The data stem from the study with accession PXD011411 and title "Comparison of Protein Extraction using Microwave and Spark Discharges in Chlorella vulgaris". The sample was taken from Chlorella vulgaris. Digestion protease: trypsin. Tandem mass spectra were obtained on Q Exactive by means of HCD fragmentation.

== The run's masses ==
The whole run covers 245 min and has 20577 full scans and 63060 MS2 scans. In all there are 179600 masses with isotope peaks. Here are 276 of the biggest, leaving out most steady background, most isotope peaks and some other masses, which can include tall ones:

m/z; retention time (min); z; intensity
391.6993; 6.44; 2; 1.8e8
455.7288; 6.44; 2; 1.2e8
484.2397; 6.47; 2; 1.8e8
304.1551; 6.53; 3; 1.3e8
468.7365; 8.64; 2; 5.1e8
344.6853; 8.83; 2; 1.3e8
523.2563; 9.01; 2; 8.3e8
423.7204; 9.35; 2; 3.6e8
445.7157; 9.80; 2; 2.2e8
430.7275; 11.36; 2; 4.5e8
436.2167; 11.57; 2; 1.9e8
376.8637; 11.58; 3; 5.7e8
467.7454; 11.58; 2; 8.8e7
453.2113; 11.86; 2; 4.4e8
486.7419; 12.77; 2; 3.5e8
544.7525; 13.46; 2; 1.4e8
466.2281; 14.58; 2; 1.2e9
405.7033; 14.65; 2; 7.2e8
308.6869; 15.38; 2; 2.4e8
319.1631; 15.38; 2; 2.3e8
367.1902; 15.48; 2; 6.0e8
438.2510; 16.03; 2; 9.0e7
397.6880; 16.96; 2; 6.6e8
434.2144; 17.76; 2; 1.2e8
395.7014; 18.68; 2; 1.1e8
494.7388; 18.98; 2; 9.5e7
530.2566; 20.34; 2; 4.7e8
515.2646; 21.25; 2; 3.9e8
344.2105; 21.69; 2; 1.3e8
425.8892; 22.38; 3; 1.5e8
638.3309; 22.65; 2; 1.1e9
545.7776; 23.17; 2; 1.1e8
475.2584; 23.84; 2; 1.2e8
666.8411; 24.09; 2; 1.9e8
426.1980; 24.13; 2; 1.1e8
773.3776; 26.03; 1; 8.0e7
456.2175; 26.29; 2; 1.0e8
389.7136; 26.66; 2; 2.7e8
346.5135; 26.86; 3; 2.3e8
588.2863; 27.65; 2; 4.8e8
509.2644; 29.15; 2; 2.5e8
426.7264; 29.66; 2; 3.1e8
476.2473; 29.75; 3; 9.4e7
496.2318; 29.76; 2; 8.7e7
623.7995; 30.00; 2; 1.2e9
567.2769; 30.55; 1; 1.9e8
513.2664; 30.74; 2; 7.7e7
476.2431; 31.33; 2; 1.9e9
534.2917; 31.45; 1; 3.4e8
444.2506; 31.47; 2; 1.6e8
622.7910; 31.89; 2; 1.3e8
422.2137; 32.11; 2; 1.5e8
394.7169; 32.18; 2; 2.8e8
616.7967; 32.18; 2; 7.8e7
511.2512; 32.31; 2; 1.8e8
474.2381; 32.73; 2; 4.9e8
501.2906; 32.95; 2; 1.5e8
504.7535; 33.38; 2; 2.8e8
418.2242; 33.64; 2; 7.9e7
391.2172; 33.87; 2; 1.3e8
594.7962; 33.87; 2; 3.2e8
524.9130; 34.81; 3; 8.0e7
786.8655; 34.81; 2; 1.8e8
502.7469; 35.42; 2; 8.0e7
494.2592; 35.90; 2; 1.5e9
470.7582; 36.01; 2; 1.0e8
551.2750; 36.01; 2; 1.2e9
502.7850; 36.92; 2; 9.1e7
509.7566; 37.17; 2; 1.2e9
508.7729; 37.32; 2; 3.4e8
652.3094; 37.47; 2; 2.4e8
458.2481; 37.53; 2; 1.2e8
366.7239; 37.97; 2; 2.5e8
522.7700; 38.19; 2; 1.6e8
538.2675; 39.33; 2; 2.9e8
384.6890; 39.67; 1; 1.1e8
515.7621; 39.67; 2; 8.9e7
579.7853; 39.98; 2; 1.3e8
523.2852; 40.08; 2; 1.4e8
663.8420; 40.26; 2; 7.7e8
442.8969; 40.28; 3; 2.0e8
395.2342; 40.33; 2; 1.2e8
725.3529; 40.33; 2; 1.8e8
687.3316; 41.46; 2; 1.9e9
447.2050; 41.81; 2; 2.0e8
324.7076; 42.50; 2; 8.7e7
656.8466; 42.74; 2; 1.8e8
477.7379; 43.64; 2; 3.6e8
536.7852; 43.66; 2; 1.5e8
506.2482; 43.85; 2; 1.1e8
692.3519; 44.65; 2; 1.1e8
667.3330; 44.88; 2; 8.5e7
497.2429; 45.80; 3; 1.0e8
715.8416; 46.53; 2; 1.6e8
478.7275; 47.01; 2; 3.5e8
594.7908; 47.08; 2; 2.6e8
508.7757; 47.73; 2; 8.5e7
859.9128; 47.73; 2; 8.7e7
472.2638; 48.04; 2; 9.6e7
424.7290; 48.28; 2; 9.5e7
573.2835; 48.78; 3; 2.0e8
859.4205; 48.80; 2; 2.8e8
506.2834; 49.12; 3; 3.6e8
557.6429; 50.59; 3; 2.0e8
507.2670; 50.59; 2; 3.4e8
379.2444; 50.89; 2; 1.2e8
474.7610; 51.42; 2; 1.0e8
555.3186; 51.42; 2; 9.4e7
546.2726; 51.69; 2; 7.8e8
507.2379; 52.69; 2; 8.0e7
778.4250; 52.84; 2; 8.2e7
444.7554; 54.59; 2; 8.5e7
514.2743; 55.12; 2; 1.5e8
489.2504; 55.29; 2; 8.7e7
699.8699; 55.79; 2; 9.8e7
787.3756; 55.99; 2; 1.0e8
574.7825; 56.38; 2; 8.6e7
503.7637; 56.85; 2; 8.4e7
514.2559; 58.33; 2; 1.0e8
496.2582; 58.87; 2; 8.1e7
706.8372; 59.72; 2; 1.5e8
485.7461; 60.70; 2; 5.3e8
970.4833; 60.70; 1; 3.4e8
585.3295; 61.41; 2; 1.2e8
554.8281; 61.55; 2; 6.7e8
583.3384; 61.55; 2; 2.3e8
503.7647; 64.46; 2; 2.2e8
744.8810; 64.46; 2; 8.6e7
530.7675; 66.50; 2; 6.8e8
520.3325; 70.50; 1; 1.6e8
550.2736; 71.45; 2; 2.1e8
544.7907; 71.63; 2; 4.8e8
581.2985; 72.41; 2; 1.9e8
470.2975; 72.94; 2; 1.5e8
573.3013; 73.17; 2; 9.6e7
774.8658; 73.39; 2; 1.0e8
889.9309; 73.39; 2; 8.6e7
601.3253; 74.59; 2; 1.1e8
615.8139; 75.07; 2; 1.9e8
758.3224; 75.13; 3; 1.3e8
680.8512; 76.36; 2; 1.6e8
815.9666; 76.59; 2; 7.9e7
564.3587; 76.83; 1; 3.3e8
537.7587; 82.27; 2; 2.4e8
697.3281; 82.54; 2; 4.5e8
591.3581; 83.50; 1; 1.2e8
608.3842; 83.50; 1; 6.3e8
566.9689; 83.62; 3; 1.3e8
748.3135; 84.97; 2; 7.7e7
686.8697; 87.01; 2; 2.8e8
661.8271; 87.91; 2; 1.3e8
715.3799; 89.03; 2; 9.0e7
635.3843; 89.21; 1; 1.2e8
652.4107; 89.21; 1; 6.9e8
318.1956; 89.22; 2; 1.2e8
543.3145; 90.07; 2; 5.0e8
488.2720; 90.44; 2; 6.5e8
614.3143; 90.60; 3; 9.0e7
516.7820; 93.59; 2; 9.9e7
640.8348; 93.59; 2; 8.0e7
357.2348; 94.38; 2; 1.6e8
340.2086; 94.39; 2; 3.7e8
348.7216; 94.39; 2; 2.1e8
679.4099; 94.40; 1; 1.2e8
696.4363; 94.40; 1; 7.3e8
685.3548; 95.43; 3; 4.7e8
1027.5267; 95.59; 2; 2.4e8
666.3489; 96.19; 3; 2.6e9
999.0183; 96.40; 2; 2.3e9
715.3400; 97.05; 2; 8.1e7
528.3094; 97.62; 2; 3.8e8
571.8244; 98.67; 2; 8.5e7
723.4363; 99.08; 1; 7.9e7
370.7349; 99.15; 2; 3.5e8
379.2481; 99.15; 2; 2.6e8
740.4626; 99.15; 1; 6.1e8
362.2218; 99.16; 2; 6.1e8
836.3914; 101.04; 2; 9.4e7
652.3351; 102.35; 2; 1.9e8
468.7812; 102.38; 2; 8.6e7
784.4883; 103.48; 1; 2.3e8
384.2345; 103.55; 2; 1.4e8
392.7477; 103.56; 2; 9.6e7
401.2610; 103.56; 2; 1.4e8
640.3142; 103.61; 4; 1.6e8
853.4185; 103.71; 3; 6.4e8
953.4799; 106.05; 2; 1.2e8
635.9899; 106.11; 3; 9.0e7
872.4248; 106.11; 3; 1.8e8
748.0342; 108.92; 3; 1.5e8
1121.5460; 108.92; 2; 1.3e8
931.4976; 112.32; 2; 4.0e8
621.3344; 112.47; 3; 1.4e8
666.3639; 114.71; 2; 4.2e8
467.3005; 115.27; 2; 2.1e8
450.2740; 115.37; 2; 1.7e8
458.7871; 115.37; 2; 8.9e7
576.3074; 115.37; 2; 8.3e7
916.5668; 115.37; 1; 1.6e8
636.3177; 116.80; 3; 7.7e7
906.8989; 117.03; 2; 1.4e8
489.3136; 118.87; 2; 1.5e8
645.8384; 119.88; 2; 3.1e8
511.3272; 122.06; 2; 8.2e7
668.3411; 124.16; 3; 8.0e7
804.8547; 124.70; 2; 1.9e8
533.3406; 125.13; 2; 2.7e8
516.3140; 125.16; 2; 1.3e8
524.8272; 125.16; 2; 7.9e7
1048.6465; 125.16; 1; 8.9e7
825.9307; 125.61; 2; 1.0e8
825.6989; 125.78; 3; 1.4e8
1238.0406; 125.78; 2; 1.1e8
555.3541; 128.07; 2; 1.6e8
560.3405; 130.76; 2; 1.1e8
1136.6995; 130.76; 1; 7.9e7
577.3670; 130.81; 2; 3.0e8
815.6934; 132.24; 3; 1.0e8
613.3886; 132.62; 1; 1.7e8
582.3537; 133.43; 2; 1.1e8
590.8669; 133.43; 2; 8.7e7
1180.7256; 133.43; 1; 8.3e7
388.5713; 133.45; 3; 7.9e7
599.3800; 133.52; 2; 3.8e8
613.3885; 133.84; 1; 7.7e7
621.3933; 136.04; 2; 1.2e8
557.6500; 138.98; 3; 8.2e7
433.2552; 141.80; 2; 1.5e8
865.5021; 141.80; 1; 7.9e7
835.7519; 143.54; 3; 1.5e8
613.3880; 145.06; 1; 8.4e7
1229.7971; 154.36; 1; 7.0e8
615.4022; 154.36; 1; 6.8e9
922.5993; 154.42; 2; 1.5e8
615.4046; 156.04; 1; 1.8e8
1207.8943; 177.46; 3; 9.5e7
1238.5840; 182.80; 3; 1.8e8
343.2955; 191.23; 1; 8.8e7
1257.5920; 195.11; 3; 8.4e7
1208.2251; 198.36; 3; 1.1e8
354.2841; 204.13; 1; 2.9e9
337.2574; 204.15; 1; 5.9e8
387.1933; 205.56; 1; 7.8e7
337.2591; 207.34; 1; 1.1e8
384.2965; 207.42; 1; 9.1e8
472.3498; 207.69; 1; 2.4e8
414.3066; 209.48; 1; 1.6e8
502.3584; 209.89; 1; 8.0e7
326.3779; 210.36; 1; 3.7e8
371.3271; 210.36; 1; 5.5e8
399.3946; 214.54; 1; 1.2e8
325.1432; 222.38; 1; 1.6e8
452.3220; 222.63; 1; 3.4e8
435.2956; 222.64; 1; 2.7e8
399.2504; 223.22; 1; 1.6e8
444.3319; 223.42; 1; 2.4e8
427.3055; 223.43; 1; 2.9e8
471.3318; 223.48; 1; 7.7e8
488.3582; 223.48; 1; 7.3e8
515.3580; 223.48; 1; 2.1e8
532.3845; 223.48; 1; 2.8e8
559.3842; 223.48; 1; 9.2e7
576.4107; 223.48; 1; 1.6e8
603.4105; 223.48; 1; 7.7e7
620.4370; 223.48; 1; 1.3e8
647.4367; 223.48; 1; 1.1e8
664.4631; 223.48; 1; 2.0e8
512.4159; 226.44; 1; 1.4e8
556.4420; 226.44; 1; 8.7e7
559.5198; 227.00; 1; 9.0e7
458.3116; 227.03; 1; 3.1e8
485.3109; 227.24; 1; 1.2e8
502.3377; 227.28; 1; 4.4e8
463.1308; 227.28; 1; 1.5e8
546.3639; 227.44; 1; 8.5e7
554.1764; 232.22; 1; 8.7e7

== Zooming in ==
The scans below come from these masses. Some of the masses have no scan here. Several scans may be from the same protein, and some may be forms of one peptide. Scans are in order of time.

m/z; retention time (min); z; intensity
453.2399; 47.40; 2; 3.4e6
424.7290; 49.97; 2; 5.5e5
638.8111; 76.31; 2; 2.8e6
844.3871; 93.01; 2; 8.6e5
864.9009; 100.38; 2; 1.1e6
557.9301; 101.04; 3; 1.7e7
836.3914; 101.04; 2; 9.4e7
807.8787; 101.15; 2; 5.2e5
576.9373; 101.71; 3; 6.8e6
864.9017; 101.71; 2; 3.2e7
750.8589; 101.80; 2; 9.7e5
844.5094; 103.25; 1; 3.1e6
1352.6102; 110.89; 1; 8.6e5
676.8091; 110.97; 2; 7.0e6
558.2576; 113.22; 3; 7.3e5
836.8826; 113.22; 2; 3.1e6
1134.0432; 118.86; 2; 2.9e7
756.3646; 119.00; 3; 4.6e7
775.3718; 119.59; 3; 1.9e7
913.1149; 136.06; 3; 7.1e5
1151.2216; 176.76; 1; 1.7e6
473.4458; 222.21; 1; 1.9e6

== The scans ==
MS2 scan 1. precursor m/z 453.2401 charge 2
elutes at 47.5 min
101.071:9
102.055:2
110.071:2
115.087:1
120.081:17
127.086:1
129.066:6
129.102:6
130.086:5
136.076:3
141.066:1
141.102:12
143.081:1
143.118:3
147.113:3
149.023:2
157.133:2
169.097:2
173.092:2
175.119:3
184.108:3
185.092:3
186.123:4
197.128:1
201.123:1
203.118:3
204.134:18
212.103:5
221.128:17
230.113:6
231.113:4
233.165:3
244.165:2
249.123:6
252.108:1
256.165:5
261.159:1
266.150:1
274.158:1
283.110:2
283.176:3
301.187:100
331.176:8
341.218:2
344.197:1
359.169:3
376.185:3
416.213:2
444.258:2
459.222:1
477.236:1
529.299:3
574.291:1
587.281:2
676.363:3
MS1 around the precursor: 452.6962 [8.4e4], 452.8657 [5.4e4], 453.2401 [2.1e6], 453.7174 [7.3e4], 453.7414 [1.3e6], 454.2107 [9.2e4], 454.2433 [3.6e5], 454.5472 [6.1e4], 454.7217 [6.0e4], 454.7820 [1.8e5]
Peptide call: GATFLDPK[+57.0215] (25%)
Marked peaks: 101.07 -> a2 | 120.08 -> Imm-F | 129.07 -> b2 | 173.09 -> internal AT | 186.12 -> y1-H2O | 204.13 -> y1 | 212.10 -> b3-H2O | 221.13 -> internal TF-CO | 230.11 -> b3 | 231.11 -> internal TF-H2O | 233.17 -> internal FL-CO | 249.12 -> internal TF | 261.16 -> internal FL | 283.18 -> y2-H2O | 301.19 -> y2 | 359.17 -> b4-H2O | 376.19 -> internal FLD | 416.21 -> y3 | 477.24 -> internal TFLD | 529.30 -> y4 | 587.28 -> b6-H2O | 676.36 -> y5

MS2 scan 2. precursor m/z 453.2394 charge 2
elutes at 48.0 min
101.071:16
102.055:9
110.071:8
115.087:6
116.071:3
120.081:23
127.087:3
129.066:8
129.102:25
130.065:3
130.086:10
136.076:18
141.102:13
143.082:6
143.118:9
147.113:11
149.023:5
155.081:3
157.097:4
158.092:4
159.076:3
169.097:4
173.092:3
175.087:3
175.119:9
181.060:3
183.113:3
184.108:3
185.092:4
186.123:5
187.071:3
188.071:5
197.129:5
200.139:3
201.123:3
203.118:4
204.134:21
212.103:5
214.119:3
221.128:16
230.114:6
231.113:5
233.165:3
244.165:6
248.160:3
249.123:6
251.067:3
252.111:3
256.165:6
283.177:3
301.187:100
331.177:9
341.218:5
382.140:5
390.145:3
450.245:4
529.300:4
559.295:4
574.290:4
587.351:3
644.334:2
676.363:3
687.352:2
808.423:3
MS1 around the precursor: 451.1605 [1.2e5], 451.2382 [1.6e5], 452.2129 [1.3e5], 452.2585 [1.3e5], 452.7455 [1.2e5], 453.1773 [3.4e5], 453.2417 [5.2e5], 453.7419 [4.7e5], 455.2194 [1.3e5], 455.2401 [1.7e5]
Peptide call: unassigned

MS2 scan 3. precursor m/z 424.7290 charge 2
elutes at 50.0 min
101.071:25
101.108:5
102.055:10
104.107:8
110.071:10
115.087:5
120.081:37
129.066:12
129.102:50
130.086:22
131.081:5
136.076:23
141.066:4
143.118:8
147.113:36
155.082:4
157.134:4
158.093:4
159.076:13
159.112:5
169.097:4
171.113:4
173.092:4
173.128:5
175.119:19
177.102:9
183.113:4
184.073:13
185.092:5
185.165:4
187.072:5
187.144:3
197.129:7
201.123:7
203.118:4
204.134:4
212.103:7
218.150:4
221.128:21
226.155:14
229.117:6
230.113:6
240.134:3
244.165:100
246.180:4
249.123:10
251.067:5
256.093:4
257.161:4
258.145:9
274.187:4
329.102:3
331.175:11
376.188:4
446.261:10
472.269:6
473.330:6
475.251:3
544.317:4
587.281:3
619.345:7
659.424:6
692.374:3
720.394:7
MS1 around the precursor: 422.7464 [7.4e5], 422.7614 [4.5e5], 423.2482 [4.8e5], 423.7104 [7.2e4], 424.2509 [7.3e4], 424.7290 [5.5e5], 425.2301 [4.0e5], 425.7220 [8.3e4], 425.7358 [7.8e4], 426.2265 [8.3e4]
Peptide call: GATFLDPK (95%)
Marked peaks: 101.07 -> a2 | 101.11 -> Imm-K | 120.08 -> Imm-F | 129.07 -> b2 | 129.10 -> y1-H2O | 130.09 -> y1-NH3 | 147.11 -> y1 | 155.08 -> internal AT-H2O | 173.09 -> internal AT | 201.12 -> internal LD-CO | 212.10 -> b3-H2O | 221.13 -> internal TF-CO | 226.16 -> y2-H2O | 229.12 -> internal LD | 230.11 -> b3 | 244.17 -> y2 | 249.12 -> internal TF | 376.19 -> internal FLD | 587.28 -> b6-H2O | 619.35 -> y5 | 720.39 -> y6

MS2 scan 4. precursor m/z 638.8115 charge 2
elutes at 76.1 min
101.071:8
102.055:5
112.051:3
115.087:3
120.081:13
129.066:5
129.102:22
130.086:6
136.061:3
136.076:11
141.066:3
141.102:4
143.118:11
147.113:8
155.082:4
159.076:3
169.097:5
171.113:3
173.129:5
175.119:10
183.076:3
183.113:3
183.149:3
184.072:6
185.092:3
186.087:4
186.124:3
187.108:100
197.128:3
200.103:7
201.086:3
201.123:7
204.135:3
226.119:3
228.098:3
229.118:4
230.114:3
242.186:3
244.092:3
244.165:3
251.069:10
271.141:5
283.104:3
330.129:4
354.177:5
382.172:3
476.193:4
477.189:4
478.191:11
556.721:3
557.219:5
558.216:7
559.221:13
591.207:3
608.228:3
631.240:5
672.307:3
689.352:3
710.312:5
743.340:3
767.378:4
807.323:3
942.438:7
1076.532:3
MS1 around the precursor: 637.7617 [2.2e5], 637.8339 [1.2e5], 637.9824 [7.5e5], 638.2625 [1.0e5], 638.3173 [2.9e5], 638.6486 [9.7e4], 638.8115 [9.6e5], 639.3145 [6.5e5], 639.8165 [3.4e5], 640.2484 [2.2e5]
Peptide call: GAASGYDNAVALPA (35%)
Marked peaks: 101.07 -> a2 | 129.07 -> b2 | 136.08 -> Imm-Y | 169.10 -> y2-H2O | 187.11 -> y2 | 200.10 -> b3 | 230.11 -> internal AAS | 807.32 -> b9

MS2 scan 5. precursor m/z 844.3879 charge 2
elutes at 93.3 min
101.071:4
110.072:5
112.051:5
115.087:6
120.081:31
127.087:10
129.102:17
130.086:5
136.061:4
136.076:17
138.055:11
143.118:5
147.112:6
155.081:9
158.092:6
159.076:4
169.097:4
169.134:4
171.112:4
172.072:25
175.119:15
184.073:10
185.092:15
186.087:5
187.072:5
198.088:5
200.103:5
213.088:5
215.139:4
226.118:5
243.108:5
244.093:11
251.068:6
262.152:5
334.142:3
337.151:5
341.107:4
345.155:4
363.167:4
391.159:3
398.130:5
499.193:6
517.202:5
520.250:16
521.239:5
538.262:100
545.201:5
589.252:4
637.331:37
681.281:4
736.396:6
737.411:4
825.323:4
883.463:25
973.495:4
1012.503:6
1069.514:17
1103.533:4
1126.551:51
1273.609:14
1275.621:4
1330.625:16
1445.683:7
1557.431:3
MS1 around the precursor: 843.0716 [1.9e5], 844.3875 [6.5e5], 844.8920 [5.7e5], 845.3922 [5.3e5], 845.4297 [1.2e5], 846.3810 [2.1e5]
Peptide call: GNADGFGGEFVVP[+15.9949]SYR (70%)
Marked peaks: 120.08 -> Imm-F | 136.08 -> Imm-Y | 158.09 -> y1-NH3 | 159.08 -> internal AD-CO | 172.07 -> b2 | 175.12 -> y1 | 186.09 -> internal NA | 187.07 -> internal AD | 243.11 -> b3 | 244.09 -> internal ADG | 334.14 -> internal GEF | 341.11 -> b4-NH3 | 391.16 -> internal ADGF | 398.13 -> b5-NH3 | 520.25 -> y4-H2O | 521.24 -> y4-NH3 | 538.26 -> y4 | 545.20 -> b6-NH3 | 637.33 -> y5 | 736.40 -> y6 | 883.46 -> y7 | 1012.50 -> y8 | 1069.51 -> y9 | 1126.55 -> y10 | 1273.61 -> y11 | 1330.63 -> y12 | 1445.68 -> y13

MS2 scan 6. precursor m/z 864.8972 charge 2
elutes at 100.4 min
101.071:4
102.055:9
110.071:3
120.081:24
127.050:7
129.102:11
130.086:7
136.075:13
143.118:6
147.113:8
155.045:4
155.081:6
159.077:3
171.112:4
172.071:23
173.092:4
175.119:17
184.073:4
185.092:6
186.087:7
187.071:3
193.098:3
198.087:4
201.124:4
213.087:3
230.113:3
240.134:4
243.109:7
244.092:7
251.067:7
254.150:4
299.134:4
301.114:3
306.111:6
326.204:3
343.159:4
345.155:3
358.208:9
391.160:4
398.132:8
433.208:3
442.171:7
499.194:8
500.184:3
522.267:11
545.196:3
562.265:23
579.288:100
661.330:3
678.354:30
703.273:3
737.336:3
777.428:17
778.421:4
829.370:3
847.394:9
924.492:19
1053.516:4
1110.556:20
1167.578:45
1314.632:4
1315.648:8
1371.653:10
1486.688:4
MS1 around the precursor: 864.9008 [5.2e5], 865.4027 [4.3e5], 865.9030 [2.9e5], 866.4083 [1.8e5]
Peptide call: unknown

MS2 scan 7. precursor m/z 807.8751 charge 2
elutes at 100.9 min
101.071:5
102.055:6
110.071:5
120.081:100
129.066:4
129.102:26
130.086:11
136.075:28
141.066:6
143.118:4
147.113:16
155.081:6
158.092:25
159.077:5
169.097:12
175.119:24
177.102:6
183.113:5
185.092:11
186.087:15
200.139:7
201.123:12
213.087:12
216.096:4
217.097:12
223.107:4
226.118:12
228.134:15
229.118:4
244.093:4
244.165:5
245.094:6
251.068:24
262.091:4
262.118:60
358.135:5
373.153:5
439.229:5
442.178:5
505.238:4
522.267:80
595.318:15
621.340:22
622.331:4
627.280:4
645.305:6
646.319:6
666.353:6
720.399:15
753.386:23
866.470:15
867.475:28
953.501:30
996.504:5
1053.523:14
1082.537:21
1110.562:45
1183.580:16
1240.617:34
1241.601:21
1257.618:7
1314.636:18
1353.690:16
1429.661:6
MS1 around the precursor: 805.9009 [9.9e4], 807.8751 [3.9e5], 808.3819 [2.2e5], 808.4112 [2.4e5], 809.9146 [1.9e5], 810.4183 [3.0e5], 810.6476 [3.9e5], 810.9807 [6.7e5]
Peptide call: NADGFGGEFVVPSYR (90%)
Marked peaks: 102.06 -> Imm-E | 120.08 -> Imm-F | 136.08 -> Imm-Y | 158.09 -> a2 | 175.12 -> y1 | 185.09 -> internal PS | 186.09 -> b2 | 244.09 -> internal ADG | 262.12 -> internal GFG | 358.14 -> b4 | 505.24 -> y4-NH3 | 522.27 -> y4 | 621.34 -> y5 | 720.40 -> y6 | 867.48 -> y7 | 996.50 -> y8 | 1053.52 -> y9 | 1110.56 -> y10 | 1240.62 -> y11-NH3 | 1257.62 -> y11 | 1314.64 -> y12 | 1429.66 -> y13

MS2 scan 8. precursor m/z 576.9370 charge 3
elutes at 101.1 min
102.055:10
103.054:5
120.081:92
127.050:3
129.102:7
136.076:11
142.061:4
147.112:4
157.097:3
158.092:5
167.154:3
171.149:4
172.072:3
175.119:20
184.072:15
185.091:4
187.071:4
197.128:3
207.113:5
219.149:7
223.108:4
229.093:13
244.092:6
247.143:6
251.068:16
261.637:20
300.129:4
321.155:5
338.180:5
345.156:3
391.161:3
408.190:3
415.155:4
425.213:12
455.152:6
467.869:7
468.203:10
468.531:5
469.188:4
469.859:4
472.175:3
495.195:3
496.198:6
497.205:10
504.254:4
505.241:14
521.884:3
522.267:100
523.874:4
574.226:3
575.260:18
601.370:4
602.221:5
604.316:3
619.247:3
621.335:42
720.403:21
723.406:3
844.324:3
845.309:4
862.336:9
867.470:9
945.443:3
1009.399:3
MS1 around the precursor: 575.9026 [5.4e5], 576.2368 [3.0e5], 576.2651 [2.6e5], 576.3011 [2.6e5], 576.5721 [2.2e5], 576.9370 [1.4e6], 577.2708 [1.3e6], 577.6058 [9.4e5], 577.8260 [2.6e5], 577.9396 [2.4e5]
Compared with scan 7, this peptide measures about 114.05 Da heavier. Shared peaks include scan 7's y1, y4, y5, y6 and y7.
Peptide call: [+57.0215]-GNADGFGGEFVVPSYR (70%)
Marked peaks: 102.06 -> Imm-E | 120.08 -> Imm-F | 136.08 -> Imm-Y | 157.10 -> internal PS-CO | 158.09 -> y1-NH3 | 175.12 -> y1 | 185.09 -> internal PS | 187.07 -> internal AD | 197.13 -> internal VP | 219.15 -> internal FV-CO | 229.09 -> b2 | 244.09 -> internal ADG | 247.14 -> internal FV | 261.64 -> y4²⁺ | 300.13 -> b3 | 321.16 -> y2-NH3 | 338.18 -> y2 | 391.16 -> internal ADGF | 408.19 -> y3-NH3 | 415.16 -> b4 | 425.21 -> y3 | 455.15 -> b5-NH3 | 472.18 -> b5 | 504.25 -> y4-H2O | 505.24 -> y4-NH3 | 522.27 -> y4 | 602.22 -> b6-NH3 | 619.25 -> b6 | 621.34 -> y5 | 720.40 -> y6 | 844.32 -> b9-H2O | 845.31 -> b9-NH3 | 862.34 -> b9 | 867.47 -> y7 | 1009.40 -> b10

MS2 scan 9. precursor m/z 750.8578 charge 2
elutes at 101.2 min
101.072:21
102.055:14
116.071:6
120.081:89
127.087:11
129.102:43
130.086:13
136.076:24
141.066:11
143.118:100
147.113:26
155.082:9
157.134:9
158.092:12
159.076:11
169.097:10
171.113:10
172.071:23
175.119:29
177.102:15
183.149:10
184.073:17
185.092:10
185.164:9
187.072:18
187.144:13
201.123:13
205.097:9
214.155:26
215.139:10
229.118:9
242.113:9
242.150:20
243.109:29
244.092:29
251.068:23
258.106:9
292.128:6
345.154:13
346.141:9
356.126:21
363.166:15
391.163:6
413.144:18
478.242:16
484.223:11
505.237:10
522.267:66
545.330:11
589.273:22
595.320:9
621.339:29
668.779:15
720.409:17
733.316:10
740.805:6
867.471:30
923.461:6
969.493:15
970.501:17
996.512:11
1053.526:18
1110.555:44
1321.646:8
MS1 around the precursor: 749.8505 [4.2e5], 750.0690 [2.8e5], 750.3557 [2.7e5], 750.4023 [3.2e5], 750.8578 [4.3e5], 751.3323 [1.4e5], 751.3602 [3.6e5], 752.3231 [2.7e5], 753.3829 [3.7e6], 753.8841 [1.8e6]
Against scan 7, this peptide measures about 114.03 Da lighter. Shared peaks include that scan's y1, y4, y5, y6, y7, y8, y9 and y10.
Peptide call: ADGFGGEFVVPSYR (99%)
Marked peaks: 102.06 -> Imm-E | 120.08 -> Imm-F | 136.08 -> Imm-Y | 158.09 -> y1-NH3 | 159.08 -> a2 | 175.12 -> y1 | 187.07 -> b2 | 244.09 -> b3 | 363.17 -> a4 | 391.16 -> b4 | 505.24 -> y4-NH3 | 522.27 -> y4 | 621.34 -> y5 | 720.41 -> y6 | 867.47 -> y7 | 996.51 -> y8 | 1053.53 -> y9 | 1110.56 -> y10

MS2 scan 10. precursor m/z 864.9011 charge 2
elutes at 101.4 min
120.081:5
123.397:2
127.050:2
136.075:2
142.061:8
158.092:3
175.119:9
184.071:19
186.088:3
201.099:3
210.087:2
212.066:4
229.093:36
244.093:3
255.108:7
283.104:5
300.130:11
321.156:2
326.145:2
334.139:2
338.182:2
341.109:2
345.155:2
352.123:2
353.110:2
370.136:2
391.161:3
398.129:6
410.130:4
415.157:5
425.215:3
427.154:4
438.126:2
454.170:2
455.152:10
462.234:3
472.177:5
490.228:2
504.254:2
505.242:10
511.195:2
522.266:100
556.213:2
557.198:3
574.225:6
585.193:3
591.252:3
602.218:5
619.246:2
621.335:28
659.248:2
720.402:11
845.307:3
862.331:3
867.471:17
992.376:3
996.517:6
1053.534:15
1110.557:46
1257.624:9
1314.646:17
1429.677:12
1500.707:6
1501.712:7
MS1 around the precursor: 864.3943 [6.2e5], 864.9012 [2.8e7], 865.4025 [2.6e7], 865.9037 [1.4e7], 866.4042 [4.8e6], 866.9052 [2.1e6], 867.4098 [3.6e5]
Peptide call: unassigned

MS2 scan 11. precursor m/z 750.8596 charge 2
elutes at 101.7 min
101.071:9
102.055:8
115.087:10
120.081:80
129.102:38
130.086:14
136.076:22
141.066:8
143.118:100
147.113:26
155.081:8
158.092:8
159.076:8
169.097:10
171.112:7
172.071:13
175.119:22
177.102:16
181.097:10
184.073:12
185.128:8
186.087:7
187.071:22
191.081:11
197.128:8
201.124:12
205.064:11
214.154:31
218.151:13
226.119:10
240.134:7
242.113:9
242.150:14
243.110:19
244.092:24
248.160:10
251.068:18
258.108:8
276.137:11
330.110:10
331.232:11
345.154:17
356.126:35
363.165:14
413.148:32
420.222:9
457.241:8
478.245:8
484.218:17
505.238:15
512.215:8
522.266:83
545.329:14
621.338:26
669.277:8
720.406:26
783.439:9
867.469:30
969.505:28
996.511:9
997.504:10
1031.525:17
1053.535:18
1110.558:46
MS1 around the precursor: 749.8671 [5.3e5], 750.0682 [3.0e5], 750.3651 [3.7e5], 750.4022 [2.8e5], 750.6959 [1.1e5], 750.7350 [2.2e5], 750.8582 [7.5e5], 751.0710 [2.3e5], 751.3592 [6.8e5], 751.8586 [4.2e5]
The same precursor as scan 9. Shared peaks include that scan's y1, y4, y5, y6, y7, y8, y9 and y10.
Peptide call: ADGFGGEFVVPSYR (99%)
Marked peaks: 102.06 -> Imm-E | 120.08 -> Imm-F | 136.08 -> Imm-Y | 158.09 -> y1-NH3 | 159.08 -> a2 | 175.12 -> y1 | 187.07 -> b2 | 244.09 -> b3 | 505.24 -> y4-NH3 | 522.27 -> y4 | 621.34 -> y5 | 720.41 -> y6 | 867.47 -> y7 | 996.51 -> y8 | 1053.54 -> y9 | 1110.56 -> y10

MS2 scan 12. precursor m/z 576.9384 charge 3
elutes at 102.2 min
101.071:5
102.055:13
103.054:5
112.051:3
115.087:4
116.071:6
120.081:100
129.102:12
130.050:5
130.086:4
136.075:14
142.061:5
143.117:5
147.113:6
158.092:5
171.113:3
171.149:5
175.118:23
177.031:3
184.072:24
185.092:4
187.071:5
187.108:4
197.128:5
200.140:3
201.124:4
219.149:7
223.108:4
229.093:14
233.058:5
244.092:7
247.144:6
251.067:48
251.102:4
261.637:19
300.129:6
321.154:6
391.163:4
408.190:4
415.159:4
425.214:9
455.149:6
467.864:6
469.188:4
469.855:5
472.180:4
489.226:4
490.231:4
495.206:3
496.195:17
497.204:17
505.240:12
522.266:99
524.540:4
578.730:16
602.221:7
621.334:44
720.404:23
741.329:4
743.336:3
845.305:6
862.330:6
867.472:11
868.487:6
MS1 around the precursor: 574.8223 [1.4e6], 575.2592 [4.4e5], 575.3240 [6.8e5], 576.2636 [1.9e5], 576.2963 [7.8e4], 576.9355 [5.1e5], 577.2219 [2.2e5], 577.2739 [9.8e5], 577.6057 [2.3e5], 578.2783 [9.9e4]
Relative to scan 7, the neutral mass is about 114.06 Da heavier. The peaks in common include scan 7's y1, y4, y5, y6 and y7.
Peptide call: [+57.0215]-GNADGFGGEFVVPSYR (70%)
Marked peaks: 102.06 -> Imm-E | 120.08 -> Imm-F | 136.08 -> Imm-Y | 158.09 -> y1-NH3 | 175.12 -> y1 | 185.09 -> internal PS | 187.07 -> internal AD | 197.13 -> internal VP | 219.15 -> internal FV-CO | 223.11 -> internal SY-CO | 229.09 -> b2 | 244.09 -> internal ADG | 247.14 -> internal FV | 251.10 -> internal SY | 261.64 -> y4²⁺ | 300.13 -> b3 | 321.15 -> y2-NH3 | 391.16 -> internal ADGF | 408.19 -> y3-NH3 | 415.16 -> b4 | 425.21 -> y3 | 455.15 -> b5-NH3 | 472.18 -> b5 | 505.24 -> y4-NH3 | 522.27 -> y4 | 602.22 -> b6-NH3 | 621.33 -> y5 | 720.40 -> y6 | 845.31 -> b9-NH3 | 862.33 -> b9 | 867.47 -> y7

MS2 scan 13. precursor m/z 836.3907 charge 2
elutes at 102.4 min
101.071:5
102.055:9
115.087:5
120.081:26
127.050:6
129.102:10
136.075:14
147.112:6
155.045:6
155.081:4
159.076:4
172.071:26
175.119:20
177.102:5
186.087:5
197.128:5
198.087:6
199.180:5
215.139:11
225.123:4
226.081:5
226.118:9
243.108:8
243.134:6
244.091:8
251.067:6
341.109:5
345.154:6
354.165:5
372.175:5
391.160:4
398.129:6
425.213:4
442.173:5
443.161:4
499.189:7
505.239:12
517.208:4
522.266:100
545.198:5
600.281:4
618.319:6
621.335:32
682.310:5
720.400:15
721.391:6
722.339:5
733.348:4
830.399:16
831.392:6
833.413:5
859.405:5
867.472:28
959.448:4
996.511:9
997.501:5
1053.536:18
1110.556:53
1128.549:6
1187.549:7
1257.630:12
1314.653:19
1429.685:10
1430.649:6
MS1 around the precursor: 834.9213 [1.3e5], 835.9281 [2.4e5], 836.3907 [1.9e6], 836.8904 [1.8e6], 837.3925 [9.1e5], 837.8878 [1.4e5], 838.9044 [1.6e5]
Compared with scan 7, this peptide measures about 57.03 Da heavier. Recurring here: that scan's y6, y7, y8, y9, y10, y11, y12 and y13.
Peptide call: GNADGFGGEFVVPSYR (99%)
Marked peaks: 102.06 -> Imm-E | 120.08 -> Imm-F | 136.08 -> Imm-Y | 155.05 -> b2-NH3 | 172.07 -> b2 | 175.12 -> y1 | 186.09 -> internal NA | 197.13 -> internal VP | 226.08 -> b3-NH3 | 243.11 -> b3 | 244.09 -> internal ADG | 341.11 -> b4-NH3 | 391.16 -> internal ADGF | 398.13 -> b5-NH3 | 425.21 -> y3 | 505.24 -> y4-NH3 | 522.27 -> y4 | 545.20 -> b6-NH3 | 621.34 -> y5 | 720.40 -> y6 | 867.47 -> y7 | 996.51 -> y8 | 1053.54 -> y9 | 1110.56 -> y10 | 1257.63 -> y11 | 1314.65 -> y12 | 1429.69 -> y13

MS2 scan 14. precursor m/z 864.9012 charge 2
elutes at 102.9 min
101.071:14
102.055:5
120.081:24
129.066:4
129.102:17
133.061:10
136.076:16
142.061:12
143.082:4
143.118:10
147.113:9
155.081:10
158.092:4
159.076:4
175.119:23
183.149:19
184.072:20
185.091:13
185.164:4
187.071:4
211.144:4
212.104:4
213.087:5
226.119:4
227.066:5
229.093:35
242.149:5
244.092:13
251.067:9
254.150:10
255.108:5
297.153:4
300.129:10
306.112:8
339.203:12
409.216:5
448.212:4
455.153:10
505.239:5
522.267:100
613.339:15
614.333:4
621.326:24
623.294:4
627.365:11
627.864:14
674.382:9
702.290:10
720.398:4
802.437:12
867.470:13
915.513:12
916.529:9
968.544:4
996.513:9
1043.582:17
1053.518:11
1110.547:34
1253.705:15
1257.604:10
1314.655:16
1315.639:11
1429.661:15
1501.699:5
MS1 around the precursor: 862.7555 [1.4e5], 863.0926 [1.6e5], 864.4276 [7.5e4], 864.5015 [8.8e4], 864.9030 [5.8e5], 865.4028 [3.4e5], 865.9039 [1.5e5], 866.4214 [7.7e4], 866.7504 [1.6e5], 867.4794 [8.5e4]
Compared with scan 13, the neutral mass is about 57.02 Da heavier. Shared peaks include that scan's y6, y7, y8, y9, y10, y11, y12 and y13. Moved by the same mass: scan 13's b2 to 229.09, b3 to 300.13.
Peptide call: [+57.0215]-GNADGFGGEFVVPSYR (70%)
Marked peaks: 102.06 -> Imm-E | 120.08 -> Imm-F | 136.08 -> Imm-Y | 158.09 -> y1-NH3 | 159.08 -> internal AD-CO | 175.12 -> y1 | 185.09 -> internal PS | 187.07 -> internal AD | 229.09 -> b2 | 244.09 -> internal ADG | 300.13 -> b3 | 455.15 -> b5-NH3 | 505.24 -> y4-NH3 | 522.27 -> y4 | 621.33 -> y5 | 720.40 -> y6 | 867.47 -> y7 | 996.51 -> y8 | 1053.52 -> y9 | 1110.55 -> y10 | 1257.60 -> y11 | 1314.66 -> y12 | 1429.66 -> y13

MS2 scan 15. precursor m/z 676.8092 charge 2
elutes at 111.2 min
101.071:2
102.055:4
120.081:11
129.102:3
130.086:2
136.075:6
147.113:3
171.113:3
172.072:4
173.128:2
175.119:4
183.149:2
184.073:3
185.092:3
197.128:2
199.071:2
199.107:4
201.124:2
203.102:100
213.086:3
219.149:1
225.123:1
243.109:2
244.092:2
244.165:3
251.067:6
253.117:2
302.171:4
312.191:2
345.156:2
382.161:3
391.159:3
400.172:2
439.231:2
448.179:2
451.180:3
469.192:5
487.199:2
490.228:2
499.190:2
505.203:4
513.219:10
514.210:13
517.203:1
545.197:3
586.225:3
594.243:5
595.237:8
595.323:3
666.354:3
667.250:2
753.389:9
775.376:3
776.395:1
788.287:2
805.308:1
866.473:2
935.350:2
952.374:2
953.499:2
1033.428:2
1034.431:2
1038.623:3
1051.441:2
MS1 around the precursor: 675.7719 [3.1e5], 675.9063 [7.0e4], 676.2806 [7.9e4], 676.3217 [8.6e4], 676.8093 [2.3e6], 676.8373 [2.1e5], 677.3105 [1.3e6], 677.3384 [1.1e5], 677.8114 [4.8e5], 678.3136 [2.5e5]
Compared with scan 13, the neutral mass is about 319.16 Da lighter. Recurring here: scan 13's b2 and b3. Shifted by that mass: scan 13's y4 to 203.10 (y2 here), y5 to 302.17 (y3 here).
Peptide call: GNADGFGGEFVVPS (85%)
Marked peaks: 102.06 -> Imm-E | 120.08 -> Imm-F | 172.07 -> b2 | 185.09 -> y2-H2O | 197.13 -> internal VP | 203.10 -> y2 | 243.11 -> b3 | 244.09 -> internal ADG | 302.17 -> y3 | 391.16 -> internal ADGF | 545.20 -> b6-NH3 | 788.29 -> b9-NH3 | 805.31 -> b9 | 935.35 -> b10-NH3 | 952.37 -> b10 | 1033.43 -> b11-H2O | 1051.44 -> b11

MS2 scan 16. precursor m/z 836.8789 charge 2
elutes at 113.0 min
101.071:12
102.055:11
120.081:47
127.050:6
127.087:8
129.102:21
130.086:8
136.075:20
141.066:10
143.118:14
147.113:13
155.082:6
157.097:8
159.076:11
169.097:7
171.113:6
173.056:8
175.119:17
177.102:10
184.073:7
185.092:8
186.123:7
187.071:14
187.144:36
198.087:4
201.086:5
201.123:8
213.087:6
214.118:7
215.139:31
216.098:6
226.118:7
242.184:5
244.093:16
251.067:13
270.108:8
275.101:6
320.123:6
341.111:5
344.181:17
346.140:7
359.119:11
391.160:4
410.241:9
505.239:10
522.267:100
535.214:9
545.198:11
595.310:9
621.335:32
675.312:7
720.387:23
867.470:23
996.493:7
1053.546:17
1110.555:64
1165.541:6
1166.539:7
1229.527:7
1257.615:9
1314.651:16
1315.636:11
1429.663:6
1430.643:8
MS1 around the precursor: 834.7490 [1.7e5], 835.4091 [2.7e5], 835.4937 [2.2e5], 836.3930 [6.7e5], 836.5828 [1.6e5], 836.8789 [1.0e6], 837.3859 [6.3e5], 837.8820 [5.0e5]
Relative to scan 13, the neutral mass is about 0.98 Da heavier. Recurring here: scan 13's y4, y5, y7, y9, y10, y11, y12 and y13.
Peptide call: GN[+0.9840]ADGFGGEFVVPSYR (98%)
Marked peaks: 102.06 -> Imm-E | 120.08 -> Imm-F | 136.08 -> Imm-Y | 157.10 -> internal PS-CO | 159.08 -> internal N[+0.9840]A-CO | 173.06 -> b2 | 175.12 -> y1 | 185.09 -> internal PS | 187.07 -> internal N[+0.9840]A | 216.10 -> a3 | 244.09 -> b3 | 320.12 -> internal DGF | 341.11 -> b4-H2O | 359.12 -> b4 | 391.16 -> internal ADGF | 505.24 -> y4-NH3 | 522.27 -> y4 | 545.20 -> b6-H2O | 621.34 -> y5 | 867.47 -> y7 | 1053.55 -> y9 | 1110.56 -> y10 | 1257.62 -> y11 | 1314.65 -> y12 | 1429.66 -> y13

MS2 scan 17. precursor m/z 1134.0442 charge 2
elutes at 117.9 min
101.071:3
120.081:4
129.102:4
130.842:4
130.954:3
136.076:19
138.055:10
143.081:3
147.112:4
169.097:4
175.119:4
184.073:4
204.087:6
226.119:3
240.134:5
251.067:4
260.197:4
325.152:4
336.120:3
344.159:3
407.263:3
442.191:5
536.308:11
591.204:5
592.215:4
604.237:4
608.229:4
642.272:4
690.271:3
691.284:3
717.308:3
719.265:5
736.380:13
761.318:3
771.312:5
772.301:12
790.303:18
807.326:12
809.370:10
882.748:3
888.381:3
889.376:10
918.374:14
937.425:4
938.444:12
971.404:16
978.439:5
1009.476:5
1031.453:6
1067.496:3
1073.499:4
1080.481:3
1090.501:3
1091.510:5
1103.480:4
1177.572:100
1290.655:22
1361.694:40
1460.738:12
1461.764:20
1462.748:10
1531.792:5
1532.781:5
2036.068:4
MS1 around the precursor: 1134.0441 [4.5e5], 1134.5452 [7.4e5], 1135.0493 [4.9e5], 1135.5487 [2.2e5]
Peptide call: GAASGYDNAVALPAASDAEEFLK (99%)
Marked peaks: 101.07 -> a2 | 120.08 -> Imm-F | 129.10 -> y1-H2O | 136.08 -> Imm-Y | 143.08 -> internal AA | 147.11 -> y1 | 169.10 -> internal PA | 240.13 -> internal PAA | 260.20 -> y2 | 336.12 -> internal GYD | 344.16 -> b5 | 407.26 -> y3 | 442.19 -> internal PAASD | 536.31 -> y4 | 604.24 -> b7-H2O | 719.27 -> b8-NH3 | 736.38 -> y6 | 790.30 -> b9-NH3 | 807.33 -> b9 | 888.38 -> b10-H2O | 889.38 -> b10-NH3 | 938.44 -> y8 | 1009.48 -> y9 | 1073.50 -> b12-NH3 | 1090.50 -> b12 | 1177.57 -> y11 | 1290.66 -> y12 | 1361.69 -> y13 | 1460.74 -> y14 | 1531.79 -> y15

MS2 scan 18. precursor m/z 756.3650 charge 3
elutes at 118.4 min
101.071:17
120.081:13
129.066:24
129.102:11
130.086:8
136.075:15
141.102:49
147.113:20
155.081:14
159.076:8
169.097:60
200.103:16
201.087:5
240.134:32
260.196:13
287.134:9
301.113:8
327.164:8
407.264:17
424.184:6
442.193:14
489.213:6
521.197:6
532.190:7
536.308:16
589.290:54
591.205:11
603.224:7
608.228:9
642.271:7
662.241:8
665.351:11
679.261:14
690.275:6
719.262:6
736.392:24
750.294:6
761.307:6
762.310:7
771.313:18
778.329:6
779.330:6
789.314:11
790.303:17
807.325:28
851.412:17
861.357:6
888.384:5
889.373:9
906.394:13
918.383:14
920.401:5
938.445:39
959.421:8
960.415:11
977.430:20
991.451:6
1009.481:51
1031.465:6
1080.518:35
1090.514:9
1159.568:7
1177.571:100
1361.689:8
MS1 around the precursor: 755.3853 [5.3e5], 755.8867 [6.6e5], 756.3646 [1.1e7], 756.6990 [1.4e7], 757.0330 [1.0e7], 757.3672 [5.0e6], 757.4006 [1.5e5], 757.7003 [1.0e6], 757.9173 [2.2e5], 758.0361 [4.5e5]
The same neutral mass as scan 17, in a different charge state. The peaks in common include that scan's y2, y3, y4, y6, y8, y9, y11 and y13.
Peptide call: GAASGYDNAVALPAASDAEEFLK (99%)
Marked peaks: 101.07 -> a2 | 120.08 -> Imm-F | 129.07 -> b2 | 129.10 -> y1-H2O | 130.09 -> y1-NH3 | 136.08 -> Imm-Y | 141.10 -> internal PA-CO | 147.11 -> y1 | 159.08 -> internal AS | 169.10 -> internal PA | 200.10 -> b3 | 201.09 -> internal AE | 240.13 -> internal PAA | 260.20 -> y2 | 287.13 -> b4 | 301.11 -> internal DNA | 327.16 -> internal PAAS | 407.26 -> y3 | 442.19 -> internal PAASD | 489.21 -> b6-H2O | 536.31 -> y4 | 589.29 -> y11²⁺ | 665.35 -> y5 | 719.26 -> b8-NH3 | 736.39 -> y6 | 779.33 -> a9 | 789.31 -> b9-H2O | 790.30 -> b9-NH3 | 807.33 -> b9 | 851.41 -> y7 | 888.38 -> b10-H2O | 889.37 -> b10-NH3 | 906.39 -> b10 | 938.45 -> y8 | 959.42 -> b11-H2O | 977.43 -> b11 | 1009.48 -> y9 | 1080.52 -> y10 | 1090.51 -> b12 | 1159.57 -> y11-H2O | 1177.57 -> y11 | 1361.69 -> y13

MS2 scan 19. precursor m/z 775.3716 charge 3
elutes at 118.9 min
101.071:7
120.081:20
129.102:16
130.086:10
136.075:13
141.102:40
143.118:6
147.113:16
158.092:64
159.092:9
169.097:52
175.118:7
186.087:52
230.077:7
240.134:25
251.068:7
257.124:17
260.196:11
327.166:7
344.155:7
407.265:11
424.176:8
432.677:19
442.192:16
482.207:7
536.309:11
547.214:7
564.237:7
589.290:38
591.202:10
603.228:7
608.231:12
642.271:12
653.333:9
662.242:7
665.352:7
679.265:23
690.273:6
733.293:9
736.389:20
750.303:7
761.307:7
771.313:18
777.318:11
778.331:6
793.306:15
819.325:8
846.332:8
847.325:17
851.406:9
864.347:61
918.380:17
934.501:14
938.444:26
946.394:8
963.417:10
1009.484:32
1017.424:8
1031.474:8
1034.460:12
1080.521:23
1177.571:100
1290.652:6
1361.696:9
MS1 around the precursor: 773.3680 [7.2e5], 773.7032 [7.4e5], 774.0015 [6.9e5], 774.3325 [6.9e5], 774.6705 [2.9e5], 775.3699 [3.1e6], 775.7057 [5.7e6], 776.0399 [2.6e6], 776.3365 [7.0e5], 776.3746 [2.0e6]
Relative to scan 17, this peptide measures about 57.02 Da heavier. Shared peaks include that scan's y3, y4, y6, y8, y9, y11, y12 and y13. Shifted by that mass: scan 17's b9 to 864.35.
Peptide call: [+57.0215]-GAASGYDNAVALPAASDAEEFLK (50%)
Marked peaks: 120.08 -> Imm-F | 129.10 -> y1-H2O | 130.09 -> y1-NH3 | 136.08 -> Imm-Y | 141.10 -> internal PA-CO | 147.11 -> y1 | 158.09 -> a2 | 169.10 -> internal PA | 186.09 -> b2 | 230.08 -> internal DN | 240.13 -> internal PAA | 257.12 -> b3 | 260.20 -> y2 | 327.17 -> internal PAAS | 344.16 -> b4 | 407.27 -> y3 | 442.19 -> internal PAASD | 536.31 -> y4 | 564.24 -> b6 | 589.29 -> y11²⁺ | 665.35 -> y5 | 679.27 -> b7 | 736.39 -> y6 | 793.31 -> b8 | 846.33 -> b9-H2O | 847.33 -> b9-NH3 | 851.41 -> y7 | 864.35 -> b9 | 938.44 -> y8 | 946.39 -> b10-NH3 | 963.42 -> b10 | 1009.48 -> y9 | 1017.42 -> b11-NH3 | 1034.46 -> b11 | 1080.52 -> y10 | 1177.57 -> y11 | 1290.65 -> y12 | 1361.70 -> y13

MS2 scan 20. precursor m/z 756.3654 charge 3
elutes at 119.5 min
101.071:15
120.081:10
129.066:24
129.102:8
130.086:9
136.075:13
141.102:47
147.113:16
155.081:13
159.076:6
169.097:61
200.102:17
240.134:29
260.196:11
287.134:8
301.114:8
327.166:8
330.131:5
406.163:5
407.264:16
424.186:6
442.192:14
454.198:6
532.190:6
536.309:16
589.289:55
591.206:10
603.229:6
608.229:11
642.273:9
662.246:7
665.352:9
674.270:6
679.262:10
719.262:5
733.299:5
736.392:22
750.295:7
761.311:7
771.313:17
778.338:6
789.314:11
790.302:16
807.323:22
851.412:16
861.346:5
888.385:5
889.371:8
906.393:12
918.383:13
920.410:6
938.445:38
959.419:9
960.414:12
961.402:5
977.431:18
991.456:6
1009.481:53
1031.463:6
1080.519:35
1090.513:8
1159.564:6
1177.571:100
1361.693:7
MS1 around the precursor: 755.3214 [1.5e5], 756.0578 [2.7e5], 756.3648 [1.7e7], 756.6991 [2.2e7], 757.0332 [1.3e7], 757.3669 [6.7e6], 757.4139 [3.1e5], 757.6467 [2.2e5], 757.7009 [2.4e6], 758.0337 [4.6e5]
Same neutral mass as scan 17, at another charge, but 2 min later. Shared peaks include that scan's y2, y3, y4, y6, y8, y9, y11 and y13.
Peptide call: GAASGYDNAVALPAASDAEEFLK (99%)
Marked peaks: 101.07 -> a2 | 120.08 -> Imm-F | 129.07 -> b2 | 129.10 -> y1-H2O | 130.09 -> y1-NH3 | 136.08 -> Imm-Y | 141.10 -> internal PA-CO | 147.11 -> y1 | 159.08 -> internal AS | 169.10 -> internal PA | 200.10 -> b3 | 240.13 -> internal PAA | 260.20 -> y2 | 287.13 -> b4 | 301.11 -> internal DNA | 327.17 -> internal PAAS | 330.13 -> internal AEE | 406.16 -> internal EEF | 407.26 -> y3 | 442.19 -> internal PAASD | 536.31 -> y4 | 589.29 -> y11²⁺ | 665.35 -> y5 | 719.26 -> b8-NH3 | 736.39 -> y6 | 789.31 -> b9-H2O | 790.30 -> b9-NH3 | 807.32 -> b9 | 851.41 -> y7 | 888.39 -> b10-H2O | 889.37 -> b10-NH3 | 906.39 -> b10 | 938.45 -> y8 | 959.42 -> b11-H2O | 977.43 -> b11 | 1009.48 -> y9 | 1080.52 -> y10 | 1090.51 -> b12 | 1159.56 -> y11-H2O | 1177.57 -> y11 | 1361.69 -> y13

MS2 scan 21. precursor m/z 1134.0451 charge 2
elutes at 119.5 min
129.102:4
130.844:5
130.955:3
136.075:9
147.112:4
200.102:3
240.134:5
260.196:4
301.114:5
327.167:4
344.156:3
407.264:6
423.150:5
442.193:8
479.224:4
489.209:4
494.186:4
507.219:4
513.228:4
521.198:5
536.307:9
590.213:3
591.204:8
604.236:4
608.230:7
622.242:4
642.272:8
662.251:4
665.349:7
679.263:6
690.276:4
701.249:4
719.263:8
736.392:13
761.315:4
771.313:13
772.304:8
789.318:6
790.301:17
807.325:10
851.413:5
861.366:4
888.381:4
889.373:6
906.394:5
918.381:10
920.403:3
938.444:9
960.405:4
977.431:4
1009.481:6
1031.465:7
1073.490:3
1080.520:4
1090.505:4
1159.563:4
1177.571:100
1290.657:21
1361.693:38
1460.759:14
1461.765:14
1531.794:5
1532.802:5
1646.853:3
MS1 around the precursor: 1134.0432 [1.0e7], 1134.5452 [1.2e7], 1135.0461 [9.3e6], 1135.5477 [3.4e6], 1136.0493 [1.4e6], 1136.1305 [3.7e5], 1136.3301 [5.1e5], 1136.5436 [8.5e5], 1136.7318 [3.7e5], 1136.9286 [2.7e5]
Same neutral mass as scan 20, in a different charge state and at about the same time. Recurring here: that scan's y5, y6, y7, y8, y9, y10, y11 and y13.
Peptide call: GAASGYDNAVALPAASDAEEFLK (99%)
Marked peaks: 129.10 -> y1-H2O | 136.08 -> Imm-Y | 147.11 -> y1 | 200.10 -> b3 | 240.13 -> internal PAA | 260.20 -> y2 | 301.11 -> internal DNA | 327.17 -> internal PAAS | 344.16 -> b5 | 407.26 -> y3 | 423.15 -> internal SGYD | 442.19 -> internal PAASD | 479.22 -> a6 | 489.21 -> b6-H2O | 507.22 -> b6 | 513.23 -> internal PAASDA | 536.31 -> y4 | 604.24 -> b7-H2O | 622.24 -> b7 | 665.35 -> y5 | 719.26 -> b8-NH3 | 736.39 -> y6 | 789.32 -> b9-H2O | 790.30 -> b9-NH3 | 807.33 -> b9 | 851.41 -> y7 | 888.38 -> b10-H2O | 889.37 -> b10-NH3 | 906.39 -> b10 | 938.44 -> y8 | 960.41 -> b11-NH3 | 977.43 -> b11 | 1009.48 -> y9 | 1073.49 -> b12-NH3 | 1080.52 -> y10 | 1090.51 -> b12 | 1159.56 -> y11-H2O | 1177.57 -> y11 | 1290.66 -> y12 | 1361.69 -> y13 | 1460.76 -> y14 | 1461.77 -> y14 iso1 | 1531.79 -> y15 | 1532.80 -> y15 iso1

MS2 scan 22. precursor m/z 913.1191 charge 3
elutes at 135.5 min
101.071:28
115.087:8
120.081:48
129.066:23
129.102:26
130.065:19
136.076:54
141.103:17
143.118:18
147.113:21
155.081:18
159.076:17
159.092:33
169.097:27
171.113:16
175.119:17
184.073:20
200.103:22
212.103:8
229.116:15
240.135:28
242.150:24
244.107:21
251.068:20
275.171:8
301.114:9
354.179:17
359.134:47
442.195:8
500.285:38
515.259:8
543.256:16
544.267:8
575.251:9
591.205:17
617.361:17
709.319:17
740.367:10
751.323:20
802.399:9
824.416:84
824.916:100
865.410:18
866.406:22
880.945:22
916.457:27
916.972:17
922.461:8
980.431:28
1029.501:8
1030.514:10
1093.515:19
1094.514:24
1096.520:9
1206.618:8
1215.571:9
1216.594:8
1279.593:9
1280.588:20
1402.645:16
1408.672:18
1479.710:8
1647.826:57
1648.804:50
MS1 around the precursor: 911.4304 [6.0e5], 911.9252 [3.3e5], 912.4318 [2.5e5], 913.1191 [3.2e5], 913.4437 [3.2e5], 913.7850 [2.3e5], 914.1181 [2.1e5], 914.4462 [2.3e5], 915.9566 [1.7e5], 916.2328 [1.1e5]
Compared with scan 21, this peptide measures about 470.26 Da heavier. Recurring here: scan 21's b3 and y1. Shifted by that mass: that scan's y9 to 1479.71 (y13 here), y11 to 1647.83 (y15 here).
Peptide call: GAASGYDNAVALPAASDAEEFLKENVK (90%)
Marked peaks: 101.07 -> a2 | 120.08 -> Imm-F | 129.07 -> b2 | 129.10 -> y1-H2O | 136.08 -> Imm-Y | 147.11 -> y1 | 200.10 -> b3 | 240.14 -> internal PAA | 242.15 -> internal AVA | 301.11 -> internal DNA | 442.20 -> internal PAASD | 617.36 -> y5 | 740.37 -> y13²⁺ | 824.42 -> y15²⁺ | 824.92 -> y15²⁺ iso1 | 880.95 -> y16²⁺ | 916.46 -> y17²⁺ | 1206.62 -> y10 | 1408.67 -> y12 | 1479.71 -> y13 | 1647.83 -> y15

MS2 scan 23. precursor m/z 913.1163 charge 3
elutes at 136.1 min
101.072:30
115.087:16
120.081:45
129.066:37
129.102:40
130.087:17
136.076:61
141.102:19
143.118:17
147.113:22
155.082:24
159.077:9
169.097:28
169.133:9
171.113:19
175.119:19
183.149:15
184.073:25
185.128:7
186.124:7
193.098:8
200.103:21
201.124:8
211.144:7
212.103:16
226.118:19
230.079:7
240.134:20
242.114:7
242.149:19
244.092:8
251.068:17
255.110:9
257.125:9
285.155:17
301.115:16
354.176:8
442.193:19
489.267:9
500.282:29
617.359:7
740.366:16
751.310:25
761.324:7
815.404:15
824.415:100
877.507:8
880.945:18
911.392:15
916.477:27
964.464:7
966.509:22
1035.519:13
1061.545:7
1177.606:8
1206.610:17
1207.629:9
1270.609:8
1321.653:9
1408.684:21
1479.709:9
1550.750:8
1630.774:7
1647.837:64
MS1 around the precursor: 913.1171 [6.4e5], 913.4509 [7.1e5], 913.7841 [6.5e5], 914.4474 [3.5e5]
The same precursor as scan 22. Shared peaks include that scan's y5, y12, y13, y13²⁺, y15, y15²⁺, y16²⁺ and y17²⁺.
Peptide call: GAASGYDNAVALPAASDAEEFLKENVK (99%)
Marked peaks: 101.07 -> a2 | 120.08 -> Imm-F | 129.07 -> b2 | 129.10 -> y1-H2O | 130.09 -> y1-NH3 | 136.08 -> Imm-Y | 141.10 -> internal PA-CO | 143.12 -> internal AV-CO | 147.11 -> y1 | 159.08 -> internal AS | 169.10 -> internal PA | 171.11 -> internal AV | 183.15 -> internal LP-CO | 185.13 -> internal AL | 200.10 -> b3 | 211.14 -> internal LP | 240.13 -> internal PAA | 242.15 -> internal AVA | 244.09 -> internal EN | 285.16 -> internal NAV | 301.12 -> internal DNA | 442.19 -> internal PAASD | 489.27 -> y4 | 617.36 -> y5 | 740.37 -> y13²⁺ | 815.40 -> y15-H2O²⁺ | 824.42 -> y15²⁺ | 877.51 -> y7 | 880.95 -> y16²⁺ | 916.48 -> y17²⁺ | 1321.65 -> y11 | 1408.68 -> y12 | 1479.71 -> y13 | 1550.75 -> y14 | 1630.77 -> y15-NH3 | 1647.84 -> y15

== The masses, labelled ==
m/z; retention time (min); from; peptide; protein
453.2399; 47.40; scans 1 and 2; GATFLDPK[+57.0215] (only a guess); 33kDa oxygen evolving protein of photosystem II (A0A9D4TTL9), if the peptide is right
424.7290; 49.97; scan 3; GATFLDPK; 33kDa oxygen evolving protein of photosystem II (A0A9D4TTL9)
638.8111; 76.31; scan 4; GAASGYDNAVALPA (only a guess); 33kDa oxygen evolving protein of photosystem II (A0A9D4TTL9), if the peptide is right
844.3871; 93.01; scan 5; GNADGFGGEFVVP[+15.9949]SYR (uncertain); 33kDa oxygen evolving protein of photosystem II (A0A9D4TTL9), if the peptide is right
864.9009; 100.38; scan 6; unlabelled; -
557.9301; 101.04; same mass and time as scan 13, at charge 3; GNADGFGGEFVVPSYR; 33kDa oxygen evolving protein of photosystem II (A0A9D4TTL9)
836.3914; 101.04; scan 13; GNADGFGGEFVVPSYR; 33kDa oxygen evolving protein of photosystem II (A0A9D4TTL9)
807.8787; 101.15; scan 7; NADGFGGEFVVPSYR; 33kDa oxygen evolving protein of photosystem II (A0A9D4TTL9)
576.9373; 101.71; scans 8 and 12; [+57.0215]-GNADGFGGEFVVPSYR (uncertain); 33kDa oxygen evolving protein of photosystem II (A0A9D4TTL9), if the peptide is right
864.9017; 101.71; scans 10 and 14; [+57.0215]-GNADGFGGEFVVPSYR (uncertain); 33kDa oxygen evolving protein of photosystem II (A0A9D4TTL9), if the peptide is right
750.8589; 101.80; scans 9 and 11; ADGFGGEFVVPSYR; 33kDa oxygen evolving protein of photosystem II (A0A9D4TTL9)
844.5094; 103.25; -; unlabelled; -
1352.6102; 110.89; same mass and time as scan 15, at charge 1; GNADGFGGEFVVPS; 33kDa oxygen evolving protein of photosystem II (A0A9D4TTL9)
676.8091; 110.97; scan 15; GNADGFGGEFVVPS; 33kDa oxygen evolving protein of photosystem II (A0A9D4TTL9)
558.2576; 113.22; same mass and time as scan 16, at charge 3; GN[+0.9840]ADGFGGEFVVPSYR; 33kDa oxygen evolving protein of photosystem II (A0A9D4TTL9)
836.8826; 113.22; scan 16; GN[+0.9840]ADGFGGEFVVPSYR; 33kDa oxygen evolving protein of photosystem II (A0A9D4TTL9)
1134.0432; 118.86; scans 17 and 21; GAASGYDNAVALPAASDAEEFLK; 33kDa oxygen evolving protein of photosystem II (A0A9D4TTL9)
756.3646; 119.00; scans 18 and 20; GAASGYDNAVALPAASDAEEFLK; 33kDa oxygen evolving protein of photosystem II (A0A9D4TTL9)
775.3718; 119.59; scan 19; [+57.0215]-GAASGYDNAVALPAASDAEEFLK (uncertain); 33kDa oxygen evolving protein of photosystem II (A0A9D4TTL9), if the peptide is right
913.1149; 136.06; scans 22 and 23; GAASGYDNAVALPAASDAEEFLKENVK; 33kDa oxygen evolving protein of photosystem II (A0A9D4TTL9)
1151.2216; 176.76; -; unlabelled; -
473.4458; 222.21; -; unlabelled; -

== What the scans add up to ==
- Scans 3, 7, 9, 11, 13, 15, 16, 17, 18, 20, 21, 22 and 23: 7 peptides of 33kDa oxygen evolving protein of photosystem II (D9Q98_002581, A0A9D4TTL9). These scans cover residues 189-212 and 215-241 of its 297 residues. Scans 1, 4, 5, 8, 12, 14 and 19 may belong here too.